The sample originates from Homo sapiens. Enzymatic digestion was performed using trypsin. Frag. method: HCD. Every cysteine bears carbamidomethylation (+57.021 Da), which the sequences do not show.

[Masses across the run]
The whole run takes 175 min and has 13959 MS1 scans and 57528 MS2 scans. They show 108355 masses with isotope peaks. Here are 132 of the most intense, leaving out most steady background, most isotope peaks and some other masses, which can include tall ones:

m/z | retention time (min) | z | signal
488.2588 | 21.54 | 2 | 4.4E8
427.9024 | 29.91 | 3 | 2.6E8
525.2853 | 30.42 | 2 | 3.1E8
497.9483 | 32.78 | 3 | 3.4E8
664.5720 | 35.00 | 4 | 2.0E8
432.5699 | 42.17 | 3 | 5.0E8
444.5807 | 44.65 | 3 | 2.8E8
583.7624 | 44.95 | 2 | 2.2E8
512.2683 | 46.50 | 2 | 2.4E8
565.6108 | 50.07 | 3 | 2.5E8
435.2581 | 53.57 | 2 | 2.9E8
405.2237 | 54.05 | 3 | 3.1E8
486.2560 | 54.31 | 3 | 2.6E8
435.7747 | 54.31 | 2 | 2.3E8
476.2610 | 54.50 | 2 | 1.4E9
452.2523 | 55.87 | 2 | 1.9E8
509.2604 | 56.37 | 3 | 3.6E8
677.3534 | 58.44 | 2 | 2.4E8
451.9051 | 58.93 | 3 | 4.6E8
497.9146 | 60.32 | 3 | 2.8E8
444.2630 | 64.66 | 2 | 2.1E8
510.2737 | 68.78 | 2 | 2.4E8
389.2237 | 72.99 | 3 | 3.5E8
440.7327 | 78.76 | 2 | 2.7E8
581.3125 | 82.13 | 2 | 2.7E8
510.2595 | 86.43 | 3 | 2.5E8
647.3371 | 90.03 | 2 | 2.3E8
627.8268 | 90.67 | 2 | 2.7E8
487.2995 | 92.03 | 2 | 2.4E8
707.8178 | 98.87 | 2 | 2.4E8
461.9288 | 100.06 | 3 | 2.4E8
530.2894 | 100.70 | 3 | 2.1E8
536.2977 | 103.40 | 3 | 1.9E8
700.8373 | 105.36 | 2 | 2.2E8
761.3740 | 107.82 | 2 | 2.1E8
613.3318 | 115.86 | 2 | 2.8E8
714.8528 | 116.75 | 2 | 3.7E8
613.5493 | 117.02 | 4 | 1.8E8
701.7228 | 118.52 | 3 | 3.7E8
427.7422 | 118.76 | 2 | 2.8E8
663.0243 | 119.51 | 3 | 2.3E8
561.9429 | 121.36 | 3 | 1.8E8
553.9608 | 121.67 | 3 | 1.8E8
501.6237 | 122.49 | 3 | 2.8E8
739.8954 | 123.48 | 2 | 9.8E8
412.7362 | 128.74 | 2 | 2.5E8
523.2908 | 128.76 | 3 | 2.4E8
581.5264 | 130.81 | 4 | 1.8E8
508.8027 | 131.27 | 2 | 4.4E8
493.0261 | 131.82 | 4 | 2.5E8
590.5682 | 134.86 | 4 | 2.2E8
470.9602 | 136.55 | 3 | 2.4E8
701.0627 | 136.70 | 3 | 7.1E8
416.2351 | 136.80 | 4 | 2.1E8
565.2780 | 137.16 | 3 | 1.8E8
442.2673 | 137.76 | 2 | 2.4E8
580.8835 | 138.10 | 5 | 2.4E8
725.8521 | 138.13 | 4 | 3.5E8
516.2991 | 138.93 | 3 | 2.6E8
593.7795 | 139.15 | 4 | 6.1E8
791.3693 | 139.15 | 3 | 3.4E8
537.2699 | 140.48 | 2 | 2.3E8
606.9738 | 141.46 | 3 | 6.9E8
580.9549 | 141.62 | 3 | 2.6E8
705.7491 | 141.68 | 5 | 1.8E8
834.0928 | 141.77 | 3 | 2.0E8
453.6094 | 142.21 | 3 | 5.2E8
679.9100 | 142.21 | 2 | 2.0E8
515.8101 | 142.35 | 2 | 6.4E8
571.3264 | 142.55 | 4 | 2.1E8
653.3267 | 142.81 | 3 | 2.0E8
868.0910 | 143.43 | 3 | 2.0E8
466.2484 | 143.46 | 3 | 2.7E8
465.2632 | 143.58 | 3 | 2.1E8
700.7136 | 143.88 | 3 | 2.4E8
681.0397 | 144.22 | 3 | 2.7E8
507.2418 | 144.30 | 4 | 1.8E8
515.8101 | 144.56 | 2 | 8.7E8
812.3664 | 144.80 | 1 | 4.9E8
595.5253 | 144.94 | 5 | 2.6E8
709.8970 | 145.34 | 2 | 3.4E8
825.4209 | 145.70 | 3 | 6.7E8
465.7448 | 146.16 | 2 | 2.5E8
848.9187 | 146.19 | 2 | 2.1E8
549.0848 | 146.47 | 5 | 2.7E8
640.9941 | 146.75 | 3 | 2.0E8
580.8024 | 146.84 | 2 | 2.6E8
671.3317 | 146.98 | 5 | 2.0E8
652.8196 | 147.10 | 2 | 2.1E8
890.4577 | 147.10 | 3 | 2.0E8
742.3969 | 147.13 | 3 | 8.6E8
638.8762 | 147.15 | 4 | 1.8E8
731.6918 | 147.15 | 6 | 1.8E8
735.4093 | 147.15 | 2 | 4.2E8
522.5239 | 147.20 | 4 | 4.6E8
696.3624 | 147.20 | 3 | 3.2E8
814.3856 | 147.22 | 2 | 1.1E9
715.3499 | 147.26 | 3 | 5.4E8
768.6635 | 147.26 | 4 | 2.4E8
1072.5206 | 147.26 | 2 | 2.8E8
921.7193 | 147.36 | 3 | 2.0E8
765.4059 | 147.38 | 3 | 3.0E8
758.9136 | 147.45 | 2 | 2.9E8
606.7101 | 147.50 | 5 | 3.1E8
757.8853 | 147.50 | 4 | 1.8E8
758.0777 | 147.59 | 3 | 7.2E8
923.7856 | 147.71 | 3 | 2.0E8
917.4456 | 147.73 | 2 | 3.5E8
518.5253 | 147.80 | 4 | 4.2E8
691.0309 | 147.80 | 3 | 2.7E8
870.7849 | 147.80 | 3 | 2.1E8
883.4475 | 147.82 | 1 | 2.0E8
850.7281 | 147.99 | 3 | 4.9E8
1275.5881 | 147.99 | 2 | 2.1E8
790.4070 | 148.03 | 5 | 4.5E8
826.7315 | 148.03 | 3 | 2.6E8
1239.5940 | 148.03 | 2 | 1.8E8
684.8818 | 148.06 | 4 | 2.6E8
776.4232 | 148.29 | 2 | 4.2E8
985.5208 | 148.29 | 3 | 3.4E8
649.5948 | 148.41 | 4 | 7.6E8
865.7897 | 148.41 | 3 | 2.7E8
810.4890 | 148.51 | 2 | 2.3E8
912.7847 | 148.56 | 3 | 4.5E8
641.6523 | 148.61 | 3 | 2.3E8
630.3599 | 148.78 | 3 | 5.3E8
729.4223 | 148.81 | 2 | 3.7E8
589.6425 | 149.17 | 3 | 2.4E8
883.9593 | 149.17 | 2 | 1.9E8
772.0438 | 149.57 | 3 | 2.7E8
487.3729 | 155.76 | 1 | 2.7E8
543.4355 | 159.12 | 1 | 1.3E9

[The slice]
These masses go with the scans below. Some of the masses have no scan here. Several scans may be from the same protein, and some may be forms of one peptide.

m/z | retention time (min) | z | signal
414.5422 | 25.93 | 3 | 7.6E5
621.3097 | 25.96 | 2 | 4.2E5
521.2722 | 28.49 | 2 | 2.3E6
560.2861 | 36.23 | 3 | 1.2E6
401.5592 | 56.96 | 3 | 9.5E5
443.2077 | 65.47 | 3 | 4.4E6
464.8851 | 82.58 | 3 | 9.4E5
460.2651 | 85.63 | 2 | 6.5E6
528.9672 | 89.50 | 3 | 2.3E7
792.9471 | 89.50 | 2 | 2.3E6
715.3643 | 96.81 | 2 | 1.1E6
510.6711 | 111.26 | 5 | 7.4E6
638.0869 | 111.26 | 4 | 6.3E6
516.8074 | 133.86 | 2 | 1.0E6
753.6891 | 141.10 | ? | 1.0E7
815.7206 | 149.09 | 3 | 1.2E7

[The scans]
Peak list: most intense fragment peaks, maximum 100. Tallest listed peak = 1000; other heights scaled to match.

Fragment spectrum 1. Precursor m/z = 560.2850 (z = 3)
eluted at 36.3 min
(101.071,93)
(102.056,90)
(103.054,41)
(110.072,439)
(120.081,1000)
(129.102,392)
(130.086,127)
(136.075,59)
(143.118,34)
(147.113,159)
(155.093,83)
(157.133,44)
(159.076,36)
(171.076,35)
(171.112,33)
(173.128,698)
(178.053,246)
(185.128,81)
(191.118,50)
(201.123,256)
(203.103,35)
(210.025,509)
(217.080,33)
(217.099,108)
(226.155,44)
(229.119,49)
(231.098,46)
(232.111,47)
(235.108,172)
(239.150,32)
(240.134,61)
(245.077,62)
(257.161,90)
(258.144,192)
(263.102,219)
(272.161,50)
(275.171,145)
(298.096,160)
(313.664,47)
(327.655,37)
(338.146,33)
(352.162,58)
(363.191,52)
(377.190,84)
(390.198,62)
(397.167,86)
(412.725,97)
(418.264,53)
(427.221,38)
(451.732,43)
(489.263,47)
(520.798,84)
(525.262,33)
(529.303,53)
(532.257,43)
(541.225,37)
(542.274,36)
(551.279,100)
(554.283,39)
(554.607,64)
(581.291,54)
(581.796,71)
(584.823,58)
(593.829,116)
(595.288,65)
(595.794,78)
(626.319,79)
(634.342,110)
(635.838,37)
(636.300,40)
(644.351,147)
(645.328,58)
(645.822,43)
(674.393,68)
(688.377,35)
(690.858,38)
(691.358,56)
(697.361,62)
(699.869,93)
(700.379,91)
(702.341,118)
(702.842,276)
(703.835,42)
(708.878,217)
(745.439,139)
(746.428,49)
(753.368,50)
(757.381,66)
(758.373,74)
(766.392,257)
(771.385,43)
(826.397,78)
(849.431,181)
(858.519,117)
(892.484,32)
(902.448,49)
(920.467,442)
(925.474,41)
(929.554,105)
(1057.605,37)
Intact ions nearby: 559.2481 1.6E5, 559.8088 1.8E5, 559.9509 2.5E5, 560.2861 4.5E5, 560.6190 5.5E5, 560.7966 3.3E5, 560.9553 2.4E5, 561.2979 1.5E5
Assignment: FDETEQALANERKK (99%)
Source protein: Probable ATP-dependent RNA helicase DDX46 (DDX46, Q7L014)
Labelled peaks:
Imm-Q: 101.071
Imm-E: 102.056
Imm-F: 120.081
y1-H2O+: 129.102
y1-NH3+: 130.086
y1+: 147.113
a2+: 235.108
b2+: 263.102
y4-NH3++: 272.161
y9-NH3++: 520.798
y9++: 529.303
p-H2O+++: 554.283
p-NH3+++: 554.607
y10-H2O++: 584.823
y10++: 593.829
y11-NH3++: 635.838
y11++: 644.351
y5+: 674.393
y12-H2O++: 699.869
y12++: 708.878
y6+: 745.439
y13-H2O++: 757.381
y13++: 766.392
y7+: 858.519
y8+: 929.554
y9+: 1057.605
Probably mixed in: HCVKEVVEAHVDQK (3+), giving y2+ 275.171, b2+ 298.096, y3+ 390.198, b3+ 397.167, y4+ 489.263, b4+ 525.262, y6+ 697.361, b6+ 753.368, y8+ 925.474

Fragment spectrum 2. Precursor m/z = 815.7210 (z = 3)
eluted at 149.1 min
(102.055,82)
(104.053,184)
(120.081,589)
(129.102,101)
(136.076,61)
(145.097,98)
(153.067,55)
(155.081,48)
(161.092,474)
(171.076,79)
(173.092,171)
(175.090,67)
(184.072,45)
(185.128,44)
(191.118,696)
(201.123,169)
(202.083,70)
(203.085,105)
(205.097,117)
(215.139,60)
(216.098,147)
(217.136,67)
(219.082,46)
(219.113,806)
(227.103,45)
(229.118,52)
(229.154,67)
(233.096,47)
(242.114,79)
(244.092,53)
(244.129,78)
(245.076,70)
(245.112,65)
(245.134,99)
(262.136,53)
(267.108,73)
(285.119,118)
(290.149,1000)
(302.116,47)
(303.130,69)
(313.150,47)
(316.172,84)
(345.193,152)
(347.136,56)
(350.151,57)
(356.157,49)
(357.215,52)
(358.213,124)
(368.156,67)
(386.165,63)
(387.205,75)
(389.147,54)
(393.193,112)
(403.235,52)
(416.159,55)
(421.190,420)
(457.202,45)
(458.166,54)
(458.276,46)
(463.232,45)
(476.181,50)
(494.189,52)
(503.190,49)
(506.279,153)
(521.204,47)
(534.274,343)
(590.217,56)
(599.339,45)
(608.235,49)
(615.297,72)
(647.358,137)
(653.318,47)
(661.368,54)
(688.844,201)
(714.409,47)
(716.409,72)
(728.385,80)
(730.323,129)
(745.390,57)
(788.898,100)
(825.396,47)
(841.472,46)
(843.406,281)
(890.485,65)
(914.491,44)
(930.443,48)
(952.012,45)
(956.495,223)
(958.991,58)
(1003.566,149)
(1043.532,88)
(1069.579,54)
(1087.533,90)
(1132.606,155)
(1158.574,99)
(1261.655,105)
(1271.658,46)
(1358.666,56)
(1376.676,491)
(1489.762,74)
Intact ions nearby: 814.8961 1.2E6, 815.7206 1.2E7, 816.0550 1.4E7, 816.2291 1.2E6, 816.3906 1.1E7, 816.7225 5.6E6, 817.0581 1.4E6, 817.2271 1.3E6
Assignment: AFAMIIDKLEEDISSSMTNSTAA (99%)
Source protein: Poly(rC)-binding protein 2 (PCBP2, Q15366)
Labelled peaks:
Imm-E: 102.055
Imm-M: 104.053
Imm-F: 120.081
internal TA-CO: 145.097
internal TA-H2O: 155.081
y2+: 161.092
internal TA: 173.092
internal AM-CO: 175.090
internal NS-H2O: 184.072
a2+: 191.118
internal IS: 201.123
internal NS: 202.083
internal AM: 203.085
internal TN: 216.098
b2+: 219.113
internal ID: 229.118
internal MT: 233.096
y3-H2O+: 244.129
internal ED: 245.076
internal TNS-H2O: 285.119
b3+: 290.149
internal TNS: 303.130
internal AMI: 316.172
internal MTN: 347.136
internal FAM: 350.151
internal IDK: 357.215
internal MII: 358.213
a4+: 393.193
b4+: 421.190
a5+: 506.279
b5+: 534.274
b6+: 647.358
b12++: 688.844
b13++: 745.390
b14++: 788.898
b8+: 890.485
b9+: 1003.566
b10+: 1132.606
b11+: 1261.655
b12-H2O+: 1358.666
b12+: 1376.676
b13+: 1489.762

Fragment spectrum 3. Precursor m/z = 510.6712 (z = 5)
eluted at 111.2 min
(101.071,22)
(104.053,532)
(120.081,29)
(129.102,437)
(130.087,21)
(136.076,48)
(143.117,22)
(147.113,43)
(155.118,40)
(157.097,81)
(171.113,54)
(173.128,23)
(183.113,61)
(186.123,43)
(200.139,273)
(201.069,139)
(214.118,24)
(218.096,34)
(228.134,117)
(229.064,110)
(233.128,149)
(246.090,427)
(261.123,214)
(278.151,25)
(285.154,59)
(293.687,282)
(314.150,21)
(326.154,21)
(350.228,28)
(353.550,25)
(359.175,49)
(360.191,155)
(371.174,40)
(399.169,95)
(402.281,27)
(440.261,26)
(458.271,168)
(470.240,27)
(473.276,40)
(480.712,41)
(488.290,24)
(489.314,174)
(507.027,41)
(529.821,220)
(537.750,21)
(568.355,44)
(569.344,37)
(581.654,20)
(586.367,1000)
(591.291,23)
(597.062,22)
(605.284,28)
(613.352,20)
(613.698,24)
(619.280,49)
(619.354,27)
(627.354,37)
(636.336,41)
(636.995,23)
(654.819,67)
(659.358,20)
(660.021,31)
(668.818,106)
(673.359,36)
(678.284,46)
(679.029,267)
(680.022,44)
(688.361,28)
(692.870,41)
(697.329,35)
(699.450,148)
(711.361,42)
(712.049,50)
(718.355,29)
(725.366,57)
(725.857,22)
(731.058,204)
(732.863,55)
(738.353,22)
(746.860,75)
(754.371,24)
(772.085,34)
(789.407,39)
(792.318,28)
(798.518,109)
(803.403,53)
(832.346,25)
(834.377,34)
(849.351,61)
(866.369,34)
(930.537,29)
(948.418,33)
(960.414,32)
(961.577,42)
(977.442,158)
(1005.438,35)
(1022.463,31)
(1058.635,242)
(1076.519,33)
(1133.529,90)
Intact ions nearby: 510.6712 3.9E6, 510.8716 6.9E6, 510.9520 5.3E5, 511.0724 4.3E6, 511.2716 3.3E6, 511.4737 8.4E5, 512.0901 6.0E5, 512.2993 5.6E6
Assignment: MNLGVGAYRDDNGKPYVLPSVRK (99%)
Source protein: Aspartate aminotransferase, mitochondrial (GOT2, P00505)
Labelled peaks:
Imm-M: 104.053
y1-H2O+: 129.102
y1-NH3+: 130.087
Imm-Y: 136.076
internal LG-CO: 143.117
y1+: 147.113
internal GV: 157.097
internal LG: 171.113
internal GK: 186.123
internal NL-CO: 200.139
internal GVG: 214.118
a2+: 218.096
internal NL: 228.134
b2-NH3+: 229.064
internal PY-CO: 233.128
b2+: 246.090
internal PY: 261.123
internal NLG: 285.154
y5++: 293.687
y6++: 350.228
y9+++: 353.550
b3+: 359.175
internal PYV: 360.191
b4-NH3+: 399.169
y3+: 402.281
internal PSVR: 440.261
internal PYVL: 473.276
internal KPYV: 488.290
y4+: 489.314
y9++: 529.821
y5-H2O+: 568.355
y5-NH3+: 569.344
y5+: 586.367
y16+++: 636.336
y17+++: 660.021
y18+++: 679.029
y6+: 699.450
y19+++: 712.049
y20+++: 731.058
y7+: 798.518
y8+: 961.577
y9+: 1058.635

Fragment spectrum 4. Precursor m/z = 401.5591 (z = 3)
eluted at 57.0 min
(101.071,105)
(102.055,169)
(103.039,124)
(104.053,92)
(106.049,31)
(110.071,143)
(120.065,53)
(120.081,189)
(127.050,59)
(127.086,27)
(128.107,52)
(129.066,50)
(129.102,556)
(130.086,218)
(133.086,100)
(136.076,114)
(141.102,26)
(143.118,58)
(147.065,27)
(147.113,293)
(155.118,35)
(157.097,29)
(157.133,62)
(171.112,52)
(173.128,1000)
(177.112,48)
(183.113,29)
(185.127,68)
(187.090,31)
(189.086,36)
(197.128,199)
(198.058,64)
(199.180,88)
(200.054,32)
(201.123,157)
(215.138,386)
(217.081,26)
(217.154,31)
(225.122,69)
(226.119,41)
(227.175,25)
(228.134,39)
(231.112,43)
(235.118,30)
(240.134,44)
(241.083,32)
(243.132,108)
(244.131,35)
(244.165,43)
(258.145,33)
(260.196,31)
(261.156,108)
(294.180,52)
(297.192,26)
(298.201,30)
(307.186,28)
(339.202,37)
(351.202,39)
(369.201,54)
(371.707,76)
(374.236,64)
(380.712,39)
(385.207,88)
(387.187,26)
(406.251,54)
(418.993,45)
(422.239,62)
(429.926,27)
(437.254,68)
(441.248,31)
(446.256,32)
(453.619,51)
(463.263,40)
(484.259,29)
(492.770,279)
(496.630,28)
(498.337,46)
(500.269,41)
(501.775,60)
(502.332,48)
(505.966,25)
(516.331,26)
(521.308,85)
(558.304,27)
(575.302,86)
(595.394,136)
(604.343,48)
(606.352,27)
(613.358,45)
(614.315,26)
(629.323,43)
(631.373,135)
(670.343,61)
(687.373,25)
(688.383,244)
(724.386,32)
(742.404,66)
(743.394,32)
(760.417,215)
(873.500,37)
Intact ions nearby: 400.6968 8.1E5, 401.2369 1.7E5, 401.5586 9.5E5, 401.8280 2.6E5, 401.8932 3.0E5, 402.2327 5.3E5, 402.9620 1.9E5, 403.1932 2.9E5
Assignment: SLEIEEKINK (99%)
Source protein: Serine/threonine-protein phosphatase 2A 55 kDa regulatory subunit B alpha isoform (PPP2R2A, P63151) (or a close relative)
Labelled peaks:
Imm-E: 102.055
y1-H2O+: 129.102
y1-NH3+: 130.086
y1+: 147.113
a2+: 173.128
b2-H2O+: 183.113
b2+: 201.123
y2-NH3+: 244.131
y2+: 261.156
y5-H2O++: 307.186
y6-H2O++: 371.707
y3+: 374.236
y6++: 380.712
internal EEK: 387.187
y7++: 437.254
y8-H2O++: 492.770
internal IEEK: 500.269
y8++: 501.775
y4+: 502.332
y5-H2O+: 613.358
y5+: 631.373
y6-H2O+: 742.404
y6-NH3+: 743.394
y6+: 760.417
y7+: 873.500

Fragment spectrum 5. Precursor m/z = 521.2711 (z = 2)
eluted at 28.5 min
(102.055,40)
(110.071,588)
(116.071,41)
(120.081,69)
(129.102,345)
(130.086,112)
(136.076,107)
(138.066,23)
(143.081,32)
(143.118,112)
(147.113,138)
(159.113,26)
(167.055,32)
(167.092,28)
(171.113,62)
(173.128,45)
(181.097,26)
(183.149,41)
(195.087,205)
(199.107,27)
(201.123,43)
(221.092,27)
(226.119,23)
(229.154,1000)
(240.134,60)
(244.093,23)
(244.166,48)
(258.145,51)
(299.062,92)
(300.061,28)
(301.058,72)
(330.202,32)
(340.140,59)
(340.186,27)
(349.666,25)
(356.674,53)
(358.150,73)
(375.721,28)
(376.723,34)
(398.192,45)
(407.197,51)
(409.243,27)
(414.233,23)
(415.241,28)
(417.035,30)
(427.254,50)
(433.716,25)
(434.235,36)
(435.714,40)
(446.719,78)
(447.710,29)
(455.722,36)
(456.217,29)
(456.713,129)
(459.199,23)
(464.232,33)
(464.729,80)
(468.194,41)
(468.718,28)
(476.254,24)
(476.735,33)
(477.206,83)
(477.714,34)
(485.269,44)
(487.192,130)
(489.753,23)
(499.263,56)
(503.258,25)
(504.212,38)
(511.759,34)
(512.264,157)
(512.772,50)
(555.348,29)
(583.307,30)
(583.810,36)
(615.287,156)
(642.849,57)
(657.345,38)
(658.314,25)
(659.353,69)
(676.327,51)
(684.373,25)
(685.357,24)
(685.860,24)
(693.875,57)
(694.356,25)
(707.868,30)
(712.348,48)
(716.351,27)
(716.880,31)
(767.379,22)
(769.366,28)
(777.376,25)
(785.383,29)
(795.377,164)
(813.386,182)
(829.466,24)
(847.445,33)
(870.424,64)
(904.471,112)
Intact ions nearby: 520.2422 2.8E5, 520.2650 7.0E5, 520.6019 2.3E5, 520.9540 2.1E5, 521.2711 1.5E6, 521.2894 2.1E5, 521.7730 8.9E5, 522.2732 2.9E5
Assignment: HGYEKPTPI (99%)
Source protein: Probable ATP-dependent RNA helicase DDX46 (DDX46, Q7L014)
Labelled peaks:
Imm-E: 102.055
Imm-H: 110.071
Imm-Y: 136.076
a2+: 167.092
internal PT-CO: 171.113
internal PT-H2O: 181.097
b2+: 195.087
internal PT: 199.107
internal GY: 221.092
y2+: 229.154
internal EK-H2O: 240.134
internal EK: 258.145
y3+: 330.202
b3-H2O+: 340.140
b6++: 356.674
b3+: 358.150
b7-H2O++: 398.192
b7++: 407.197
y4-H2O+: 409.243
y4+: 427.254
b8-H2O++: 446.719
b8++: 455.722
a4+: 459.199
b4+: 487.192
p-H2O++: 512.264
y5+: 555.348
b5+: 615.287
b7-H2O+: 795.377
b7+: 813.386
y8+: 904.471

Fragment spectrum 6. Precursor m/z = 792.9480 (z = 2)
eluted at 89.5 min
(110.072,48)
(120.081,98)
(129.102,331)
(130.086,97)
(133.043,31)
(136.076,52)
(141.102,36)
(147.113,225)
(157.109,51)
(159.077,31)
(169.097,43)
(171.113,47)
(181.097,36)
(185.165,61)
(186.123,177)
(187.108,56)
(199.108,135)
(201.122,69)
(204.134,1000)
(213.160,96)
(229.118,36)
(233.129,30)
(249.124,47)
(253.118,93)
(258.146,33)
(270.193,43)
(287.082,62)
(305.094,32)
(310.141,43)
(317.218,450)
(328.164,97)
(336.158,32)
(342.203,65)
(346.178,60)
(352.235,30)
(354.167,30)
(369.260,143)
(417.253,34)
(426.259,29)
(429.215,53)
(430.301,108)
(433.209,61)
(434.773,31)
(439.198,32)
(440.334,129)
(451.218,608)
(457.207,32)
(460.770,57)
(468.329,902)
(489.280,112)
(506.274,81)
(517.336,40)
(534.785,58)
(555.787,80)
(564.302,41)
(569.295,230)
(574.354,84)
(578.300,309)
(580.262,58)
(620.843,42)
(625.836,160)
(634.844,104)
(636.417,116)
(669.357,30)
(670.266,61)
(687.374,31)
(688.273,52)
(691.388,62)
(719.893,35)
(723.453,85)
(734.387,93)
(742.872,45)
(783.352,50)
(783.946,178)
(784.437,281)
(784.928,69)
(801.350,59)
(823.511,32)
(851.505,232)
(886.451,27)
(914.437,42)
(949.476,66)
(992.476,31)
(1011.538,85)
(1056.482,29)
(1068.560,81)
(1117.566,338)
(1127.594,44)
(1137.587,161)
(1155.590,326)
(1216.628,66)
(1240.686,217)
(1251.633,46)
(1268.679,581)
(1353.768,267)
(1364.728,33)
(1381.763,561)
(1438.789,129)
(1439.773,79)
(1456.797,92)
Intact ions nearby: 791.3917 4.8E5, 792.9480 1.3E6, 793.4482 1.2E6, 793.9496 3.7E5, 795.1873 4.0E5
Assignment: RLVVPASQCGSLIGK (99%)
Source protein: Poly(rC)-binding protein 2 (PCBP2, Q15366) (or a close relative)
Labelled peaks:
y1-H2O+: 129.102
y1-NH3+: 130.086
Imm-C(cam): 133.043
internal PA-CO: 141.102
y1+: 147.113
internal AS: 159.077
internal PA: 169.097
internal IG: 171.113
internal LV-CO: 185.165
y2-H2O+: 186.123
y2-NH3+: 187.108
internal SL: 201.122
y2+: 204.134
internal LV: 213.160
internal GSL: 258.146
b2+: 270.193
internal CGS-H2O: 287.082
internal CGS: 305.094
y3+: 317.218
b3-NH3+: 352.235
b3+: 369.260
b8-H2O++: 417.253
b8++: 426.259
y4+: 430.301
a4+: 440.334
b4+: 468.329
b9++: 506.274
y5+: 517.336
b10++: 534.785
b11-H2O++: 569.295
y6+: 574.354
b11++: 578.300
b12-H2O++: 625.836
b12++: 634.844
b6+: 636.417
b13++: 691.388
b14++: 719.893
b7+: 723.453
y7+: 734.387
p-H2O++: 783.946
p-NH3++: 784.437
a8+: 823.511
b8+: 851.505
y9+: 949.476
b9+: 1011.538
b10+: 1068.560
y11+: 1117.566
a11+: 1127.594
b11-H2O+: 1137.587
b11+: 1155.590
y12+: 1216.628
a12+: 1240.686
b12+: 1268.679
a13+: 1353.768
b13-NH3+: 1364.728
b13+: 1381.763
b14+: 1438.789

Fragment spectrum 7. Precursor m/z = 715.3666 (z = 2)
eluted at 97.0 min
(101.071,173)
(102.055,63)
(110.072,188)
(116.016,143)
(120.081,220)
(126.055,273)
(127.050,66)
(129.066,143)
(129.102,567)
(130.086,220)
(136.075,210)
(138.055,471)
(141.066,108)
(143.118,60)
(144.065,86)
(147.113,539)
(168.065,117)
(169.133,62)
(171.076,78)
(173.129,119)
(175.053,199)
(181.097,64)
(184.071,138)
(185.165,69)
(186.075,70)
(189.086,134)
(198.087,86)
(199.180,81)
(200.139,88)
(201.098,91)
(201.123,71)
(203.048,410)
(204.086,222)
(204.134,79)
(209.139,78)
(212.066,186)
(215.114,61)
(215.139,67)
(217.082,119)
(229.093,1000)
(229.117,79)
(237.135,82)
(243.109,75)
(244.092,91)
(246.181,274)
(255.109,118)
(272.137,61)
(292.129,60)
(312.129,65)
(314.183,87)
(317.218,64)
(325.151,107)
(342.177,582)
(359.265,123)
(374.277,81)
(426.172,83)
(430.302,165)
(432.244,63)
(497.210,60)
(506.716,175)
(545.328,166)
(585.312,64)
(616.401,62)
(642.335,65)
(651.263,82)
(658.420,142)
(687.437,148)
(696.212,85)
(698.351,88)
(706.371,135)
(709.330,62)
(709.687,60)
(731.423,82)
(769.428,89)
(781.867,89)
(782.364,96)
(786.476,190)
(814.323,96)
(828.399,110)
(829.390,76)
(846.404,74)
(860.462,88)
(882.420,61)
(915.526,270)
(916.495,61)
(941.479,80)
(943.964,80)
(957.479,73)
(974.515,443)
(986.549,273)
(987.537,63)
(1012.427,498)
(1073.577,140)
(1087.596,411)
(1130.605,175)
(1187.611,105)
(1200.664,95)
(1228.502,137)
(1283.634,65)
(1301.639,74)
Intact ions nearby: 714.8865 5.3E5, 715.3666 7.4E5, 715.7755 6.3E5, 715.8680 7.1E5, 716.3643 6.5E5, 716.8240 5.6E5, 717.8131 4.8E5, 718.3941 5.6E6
Assignment: GAGGGGSAEQLDALVK (99%)
Source protein: Glutaredoxin-related protein 5, mitochondrial (GLRX5, Q86SX6)
Labelled peaks:
a2+: 101.071
Imm-E: 102.055
b2+: 129.066
y1-H2O+: 129.102
y1-NH3+: 130.086
y1+: 147.113
a4+: 215.114
internal GGGG: 229.093
b4+: 243.109
y2+: 246.181
y3+: 359.265
b7-H2O+: 426.172
y4+: 430.302
b8-H2O+: 497.210
y5+: 545.328
y12-H2O++: 585.312
y14-H2O++: 642.335
y7+: 786.476
y9+: 986.549
y10+: 1073.577
y11+: 1130.605

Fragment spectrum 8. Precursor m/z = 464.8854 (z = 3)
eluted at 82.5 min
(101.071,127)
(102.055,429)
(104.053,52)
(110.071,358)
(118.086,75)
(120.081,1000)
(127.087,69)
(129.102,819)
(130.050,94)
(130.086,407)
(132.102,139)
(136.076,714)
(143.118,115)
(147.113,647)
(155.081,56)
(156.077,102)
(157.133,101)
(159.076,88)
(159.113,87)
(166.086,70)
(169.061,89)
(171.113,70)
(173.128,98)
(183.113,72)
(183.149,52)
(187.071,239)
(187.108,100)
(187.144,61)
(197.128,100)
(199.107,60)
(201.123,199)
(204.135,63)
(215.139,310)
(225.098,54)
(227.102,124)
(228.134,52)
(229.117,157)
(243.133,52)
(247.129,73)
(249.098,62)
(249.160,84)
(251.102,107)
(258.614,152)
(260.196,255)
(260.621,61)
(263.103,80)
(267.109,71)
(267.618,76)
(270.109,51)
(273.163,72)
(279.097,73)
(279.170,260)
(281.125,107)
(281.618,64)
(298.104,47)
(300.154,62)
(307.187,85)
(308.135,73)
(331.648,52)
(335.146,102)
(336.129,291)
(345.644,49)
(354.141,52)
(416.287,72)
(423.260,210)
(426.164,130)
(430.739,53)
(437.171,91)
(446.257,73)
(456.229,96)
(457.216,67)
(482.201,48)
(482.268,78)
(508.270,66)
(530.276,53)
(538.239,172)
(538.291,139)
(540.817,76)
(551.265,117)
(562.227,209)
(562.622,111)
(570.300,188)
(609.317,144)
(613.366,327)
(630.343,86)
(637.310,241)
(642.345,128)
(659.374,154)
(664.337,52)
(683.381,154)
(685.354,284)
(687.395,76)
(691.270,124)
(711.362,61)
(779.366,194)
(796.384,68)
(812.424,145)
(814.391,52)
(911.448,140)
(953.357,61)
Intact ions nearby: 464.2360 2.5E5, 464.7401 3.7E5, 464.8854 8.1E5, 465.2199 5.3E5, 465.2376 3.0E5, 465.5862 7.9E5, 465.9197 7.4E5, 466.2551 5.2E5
Assignment: QSHEPEFDYLK (99%)
Source protein: Serine/threonine-protein phosphatase 2A 55 kDa regulatory subunit B alpha isoform (PPP2R2A, P63151) (or a close relative)
Labelled peaks:
a1+: 101.071
Imm-E: 102.055
Imm-H: 110.071
Imm-F: 120.081
y1-H2O+: 129.102
y1-NH3+: 130.086
Imm-Y: 136.076
y1+: 147.113
y2+: 260.196
b5-H2O++: 281.125
b5-NH3++: 281.618
b3-H2O+: 335.146
b3-NH3+: 336.129
b6-H2O++: 345.644
internal SHE: 354.141
y3+: 423.260
internal FDY: 426.164
y7++: 456.229
b4+: 482.201
y4+: 538.291
b5-NH3+: 562.227
y5+: 685.354
b6-NH3+: 691.270
y6-H2O+: 796.384
y6+: 814.391
y7+: 911.448
b8-NH3+: 953.357

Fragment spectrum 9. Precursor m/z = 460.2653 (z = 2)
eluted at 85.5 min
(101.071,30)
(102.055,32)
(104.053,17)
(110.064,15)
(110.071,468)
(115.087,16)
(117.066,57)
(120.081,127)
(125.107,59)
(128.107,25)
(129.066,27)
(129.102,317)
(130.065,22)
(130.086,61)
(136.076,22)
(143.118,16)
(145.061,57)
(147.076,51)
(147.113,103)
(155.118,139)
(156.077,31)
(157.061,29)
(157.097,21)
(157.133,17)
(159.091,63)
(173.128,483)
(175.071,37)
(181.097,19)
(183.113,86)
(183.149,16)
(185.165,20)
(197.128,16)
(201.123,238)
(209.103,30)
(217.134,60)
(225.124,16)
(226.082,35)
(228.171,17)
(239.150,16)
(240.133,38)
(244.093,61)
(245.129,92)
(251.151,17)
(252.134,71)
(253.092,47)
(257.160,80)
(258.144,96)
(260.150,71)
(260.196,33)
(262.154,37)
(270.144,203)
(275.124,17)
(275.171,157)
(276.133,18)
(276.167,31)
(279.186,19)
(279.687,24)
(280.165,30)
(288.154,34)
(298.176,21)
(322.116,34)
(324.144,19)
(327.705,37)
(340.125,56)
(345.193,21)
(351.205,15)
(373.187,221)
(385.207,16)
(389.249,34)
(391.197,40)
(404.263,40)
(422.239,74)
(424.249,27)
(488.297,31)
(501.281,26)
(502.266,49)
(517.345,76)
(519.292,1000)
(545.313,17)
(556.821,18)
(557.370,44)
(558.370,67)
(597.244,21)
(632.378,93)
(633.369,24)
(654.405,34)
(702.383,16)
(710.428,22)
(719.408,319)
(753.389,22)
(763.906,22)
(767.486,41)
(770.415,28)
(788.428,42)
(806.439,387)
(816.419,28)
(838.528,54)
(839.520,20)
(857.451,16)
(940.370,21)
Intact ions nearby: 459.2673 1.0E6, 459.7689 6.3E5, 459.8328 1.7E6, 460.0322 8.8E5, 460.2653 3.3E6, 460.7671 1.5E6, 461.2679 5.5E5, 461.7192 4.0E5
Assignment: LSSLPFQK (99%)
Source protein: Nuclear transport factor 2 (NUTF2, P61970)
Labelled peaks:
Imm-Q: 101.071
Imm-F: 120.081
y1-H2O+: 129.102
y1-NH3+: 130.086
internal SS-CO: 147.076
y1+: 147.113
internal SS-H2O: 157.061
a2+: 173.128
internal SS: 175.071
b2-H2O+: 183.113
b2+: 201.123
internal PF-CO: 217.134
internal PF: 245.129
y2-H2O+: 257.160
y2-NH3+: 258.144
y4++: 260.150
b3-H2O+: 270.144
y2+: 275.171
internal FQ: 276.133
internal SLP-H2O: 280.165
b3+: 288.154
internal SLP: 298.176
y6-H2O++: 351.205
internal PFQ: 373.187
internal SSLP: 385.207
y3+: 422.239
y4-H2O+: 501.281
y4-NH3+: 502.266
y4+: 519.292
y5+: 632.378
y6-NH3+: 702.383
y6+: 719.408
y7-H2O+: 788.428
y7+: 806.439
Probably mixed in: SGVSDHWALDDHHALHLTRK (5+), giving b2+ 145.061, y3+ 404.263, y4+ 517.345, y5+ 654.405, y6+ 767.486, y7+ 838.528

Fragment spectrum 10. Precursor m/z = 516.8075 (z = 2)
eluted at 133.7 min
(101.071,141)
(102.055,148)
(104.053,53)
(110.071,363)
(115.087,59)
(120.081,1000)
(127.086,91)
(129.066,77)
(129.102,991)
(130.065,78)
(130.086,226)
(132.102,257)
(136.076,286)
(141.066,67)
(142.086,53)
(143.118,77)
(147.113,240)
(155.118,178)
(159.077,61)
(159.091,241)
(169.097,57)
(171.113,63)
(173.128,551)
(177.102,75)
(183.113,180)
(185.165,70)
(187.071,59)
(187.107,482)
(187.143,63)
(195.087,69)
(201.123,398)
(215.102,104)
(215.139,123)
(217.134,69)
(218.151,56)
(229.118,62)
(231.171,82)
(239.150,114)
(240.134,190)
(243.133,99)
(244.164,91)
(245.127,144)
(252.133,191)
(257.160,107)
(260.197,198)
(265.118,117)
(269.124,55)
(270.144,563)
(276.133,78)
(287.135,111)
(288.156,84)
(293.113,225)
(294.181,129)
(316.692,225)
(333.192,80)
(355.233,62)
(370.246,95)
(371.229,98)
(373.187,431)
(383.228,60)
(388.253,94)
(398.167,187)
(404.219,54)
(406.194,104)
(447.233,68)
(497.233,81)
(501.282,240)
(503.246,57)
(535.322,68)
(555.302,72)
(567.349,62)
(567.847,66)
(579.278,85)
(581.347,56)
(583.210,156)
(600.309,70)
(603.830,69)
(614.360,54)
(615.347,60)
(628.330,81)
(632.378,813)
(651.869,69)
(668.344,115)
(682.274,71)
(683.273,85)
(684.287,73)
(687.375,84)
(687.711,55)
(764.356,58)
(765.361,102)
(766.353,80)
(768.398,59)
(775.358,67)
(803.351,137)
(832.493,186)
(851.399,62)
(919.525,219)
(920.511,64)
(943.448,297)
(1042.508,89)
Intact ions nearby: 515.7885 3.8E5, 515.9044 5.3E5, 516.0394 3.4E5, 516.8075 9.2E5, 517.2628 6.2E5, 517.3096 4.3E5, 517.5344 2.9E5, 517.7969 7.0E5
Relative to scan 9, the neutral mass is about 113.08 Da heavier. Shared peaks include scan 9's b2+ and b3+. Moved by the same mass, divided by the ion's charge: that scan's y1+ to 260.197 (y2+ here), y2+ to 388.253 (y3+ here), y3+ to 535.322 (y4+ here), y4+ to 632.378 (y5+ here), y4++ to 316.692 (y5++ here).
Assignment: LSSLPFQKI (99%)
Source protein: Nuclear transport factor 2 (NUTF2, P61970)
Labelled peaks:
Imm-Q: 101.071
Imm-F: 120.081
y1+: 132.102
a2+: 173.128
b2-H2O+: 183.113
b2+: 201.123
y2+: 260.197
b3-H2O+: 270.144
b3+: 288.156
y5++: 316.692
y3-H2O+: 370.246
y3-NH3+: 371.229
internal PFQ: 373.187
b4-H2O+: 383.228
y3+: 388.253
internal PFQK: 501.282
y4+: 535.322
y5-NH3+: 615.347
y5+: 632.378
y7+: 832.493
y8+: 919.525

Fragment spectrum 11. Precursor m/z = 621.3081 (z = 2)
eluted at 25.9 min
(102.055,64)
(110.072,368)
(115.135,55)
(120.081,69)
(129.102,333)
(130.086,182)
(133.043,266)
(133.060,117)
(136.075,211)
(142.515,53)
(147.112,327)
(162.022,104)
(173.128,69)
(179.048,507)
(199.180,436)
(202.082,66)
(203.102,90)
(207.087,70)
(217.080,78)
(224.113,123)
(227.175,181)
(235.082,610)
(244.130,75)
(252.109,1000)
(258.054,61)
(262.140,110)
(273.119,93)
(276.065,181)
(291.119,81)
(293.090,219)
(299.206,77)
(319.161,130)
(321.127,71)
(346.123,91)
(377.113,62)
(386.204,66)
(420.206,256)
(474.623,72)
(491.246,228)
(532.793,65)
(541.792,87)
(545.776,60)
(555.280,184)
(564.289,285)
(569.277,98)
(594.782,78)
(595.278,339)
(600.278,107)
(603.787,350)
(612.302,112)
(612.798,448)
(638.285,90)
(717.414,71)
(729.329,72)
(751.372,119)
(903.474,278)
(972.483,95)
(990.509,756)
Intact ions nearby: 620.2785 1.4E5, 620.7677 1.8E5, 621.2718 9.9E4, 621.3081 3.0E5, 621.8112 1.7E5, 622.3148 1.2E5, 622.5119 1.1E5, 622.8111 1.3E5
Assignment: NHSGELLATGDK (99%)
Source protein: Serine/threonine-protein phosphatase 2A 55 kDa regulatory subunit B alpha isoform (PPP2R2A, P63151)
Labelled peaks:
Imm-E: 102.055
Imm-H: 110.072
y1-H2O+: 129.102
y1-NH3+: 130.086
y1+: 147.112
internal LL-CO: 199.180
a2+: 224.113
internal LL: 227.175
b2-NH3+: 235.082
y2-H2O+: 244.130
b2+: 252.109
y2+: 262.140
y3+: 319.161
b3-H2O+: 321.127
y4+: 420.206
y5+: 491.246
y11-H2O++: 555.280
y11++: 564.289
p-H2O++: 612.302
p-NH3++: 612.798
b6+: 638.285
y7+: 717.414
b7+: 751.372
y9+: 903.474
y10+: 990.509

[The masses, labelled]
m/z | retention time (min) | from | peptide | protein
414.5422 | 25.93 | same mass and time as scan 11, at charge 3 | NHSGELLATGDK | PPP2R2A
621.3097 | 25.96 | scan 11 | NHSGELLATGDK | PPP2R2A
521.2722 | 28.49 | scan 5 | HGYEKPTPI | DDX46
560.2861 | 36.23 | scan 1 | FDETEQALANERKK | DDX46
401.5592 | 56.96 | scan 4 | SLEIEEKINK | PPP2R2A (or a close relative)
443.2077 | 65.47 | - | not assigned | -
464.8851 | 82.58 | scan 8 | QSHEPEFDYLK | PPP2R2A (or a close relative)
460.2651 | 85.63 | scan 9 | LSSLPFQK | NUTF2
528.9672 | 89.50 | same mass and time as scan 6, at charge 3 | RLVVPASQCGSLIGK | PCBP2 (or a close relative)
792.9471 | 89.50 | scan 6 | RLVVPASQCGSLIGK | PCBP2 (or a close relative)
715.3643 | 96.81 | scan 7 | GAGGGGSAEQLDALVK | GLRX5
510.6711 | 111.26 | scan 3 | MNLGVGAYRDDNGKPYVLPSVRK | GOT2
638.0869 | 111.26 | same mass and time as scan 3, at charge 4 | MNLGVGAYRDDNGKPYVLPSVRK | GOT2
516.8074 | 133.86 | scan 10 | LSSLPFQKI | NUTF2
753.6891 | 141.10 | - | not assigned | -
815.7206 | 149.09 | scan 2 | AFAMIIDKLEEDISSSMTNSTAA | PCBP2

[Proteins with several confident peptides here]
- Scans 1 and 5: 2 peptides of Probable ATP-dependent RNA helicase DDX46 (DDX46, Q7L014). These scans cover residues 390-398 and 780-793 of its 1031 residues.
- Scans 2 and 6: 2 peptides of Poly(rC)-binding protein 2 (PCBP2, Q15366). These scans cover residues 71-93 and 101-115 of its 365 residues. 1 of the peptides could also come from a close relative.
- Scans 4, 8 and 11: 3 peptides of Serine/threonine-protein phosphatase 2A 55 kDa regulatory subunit B alpha isoform (PPP2R2A, P63151). These scans cover residues 37-48 and 78-98 of its 447 residues. 2 of the peptides could also come from a close relative.
- Scans 9 and 10: 2 peptides of Nuclear transport factor 2 (NUTF2, P61970). These scans cover residues 56-64 of its 127 residues.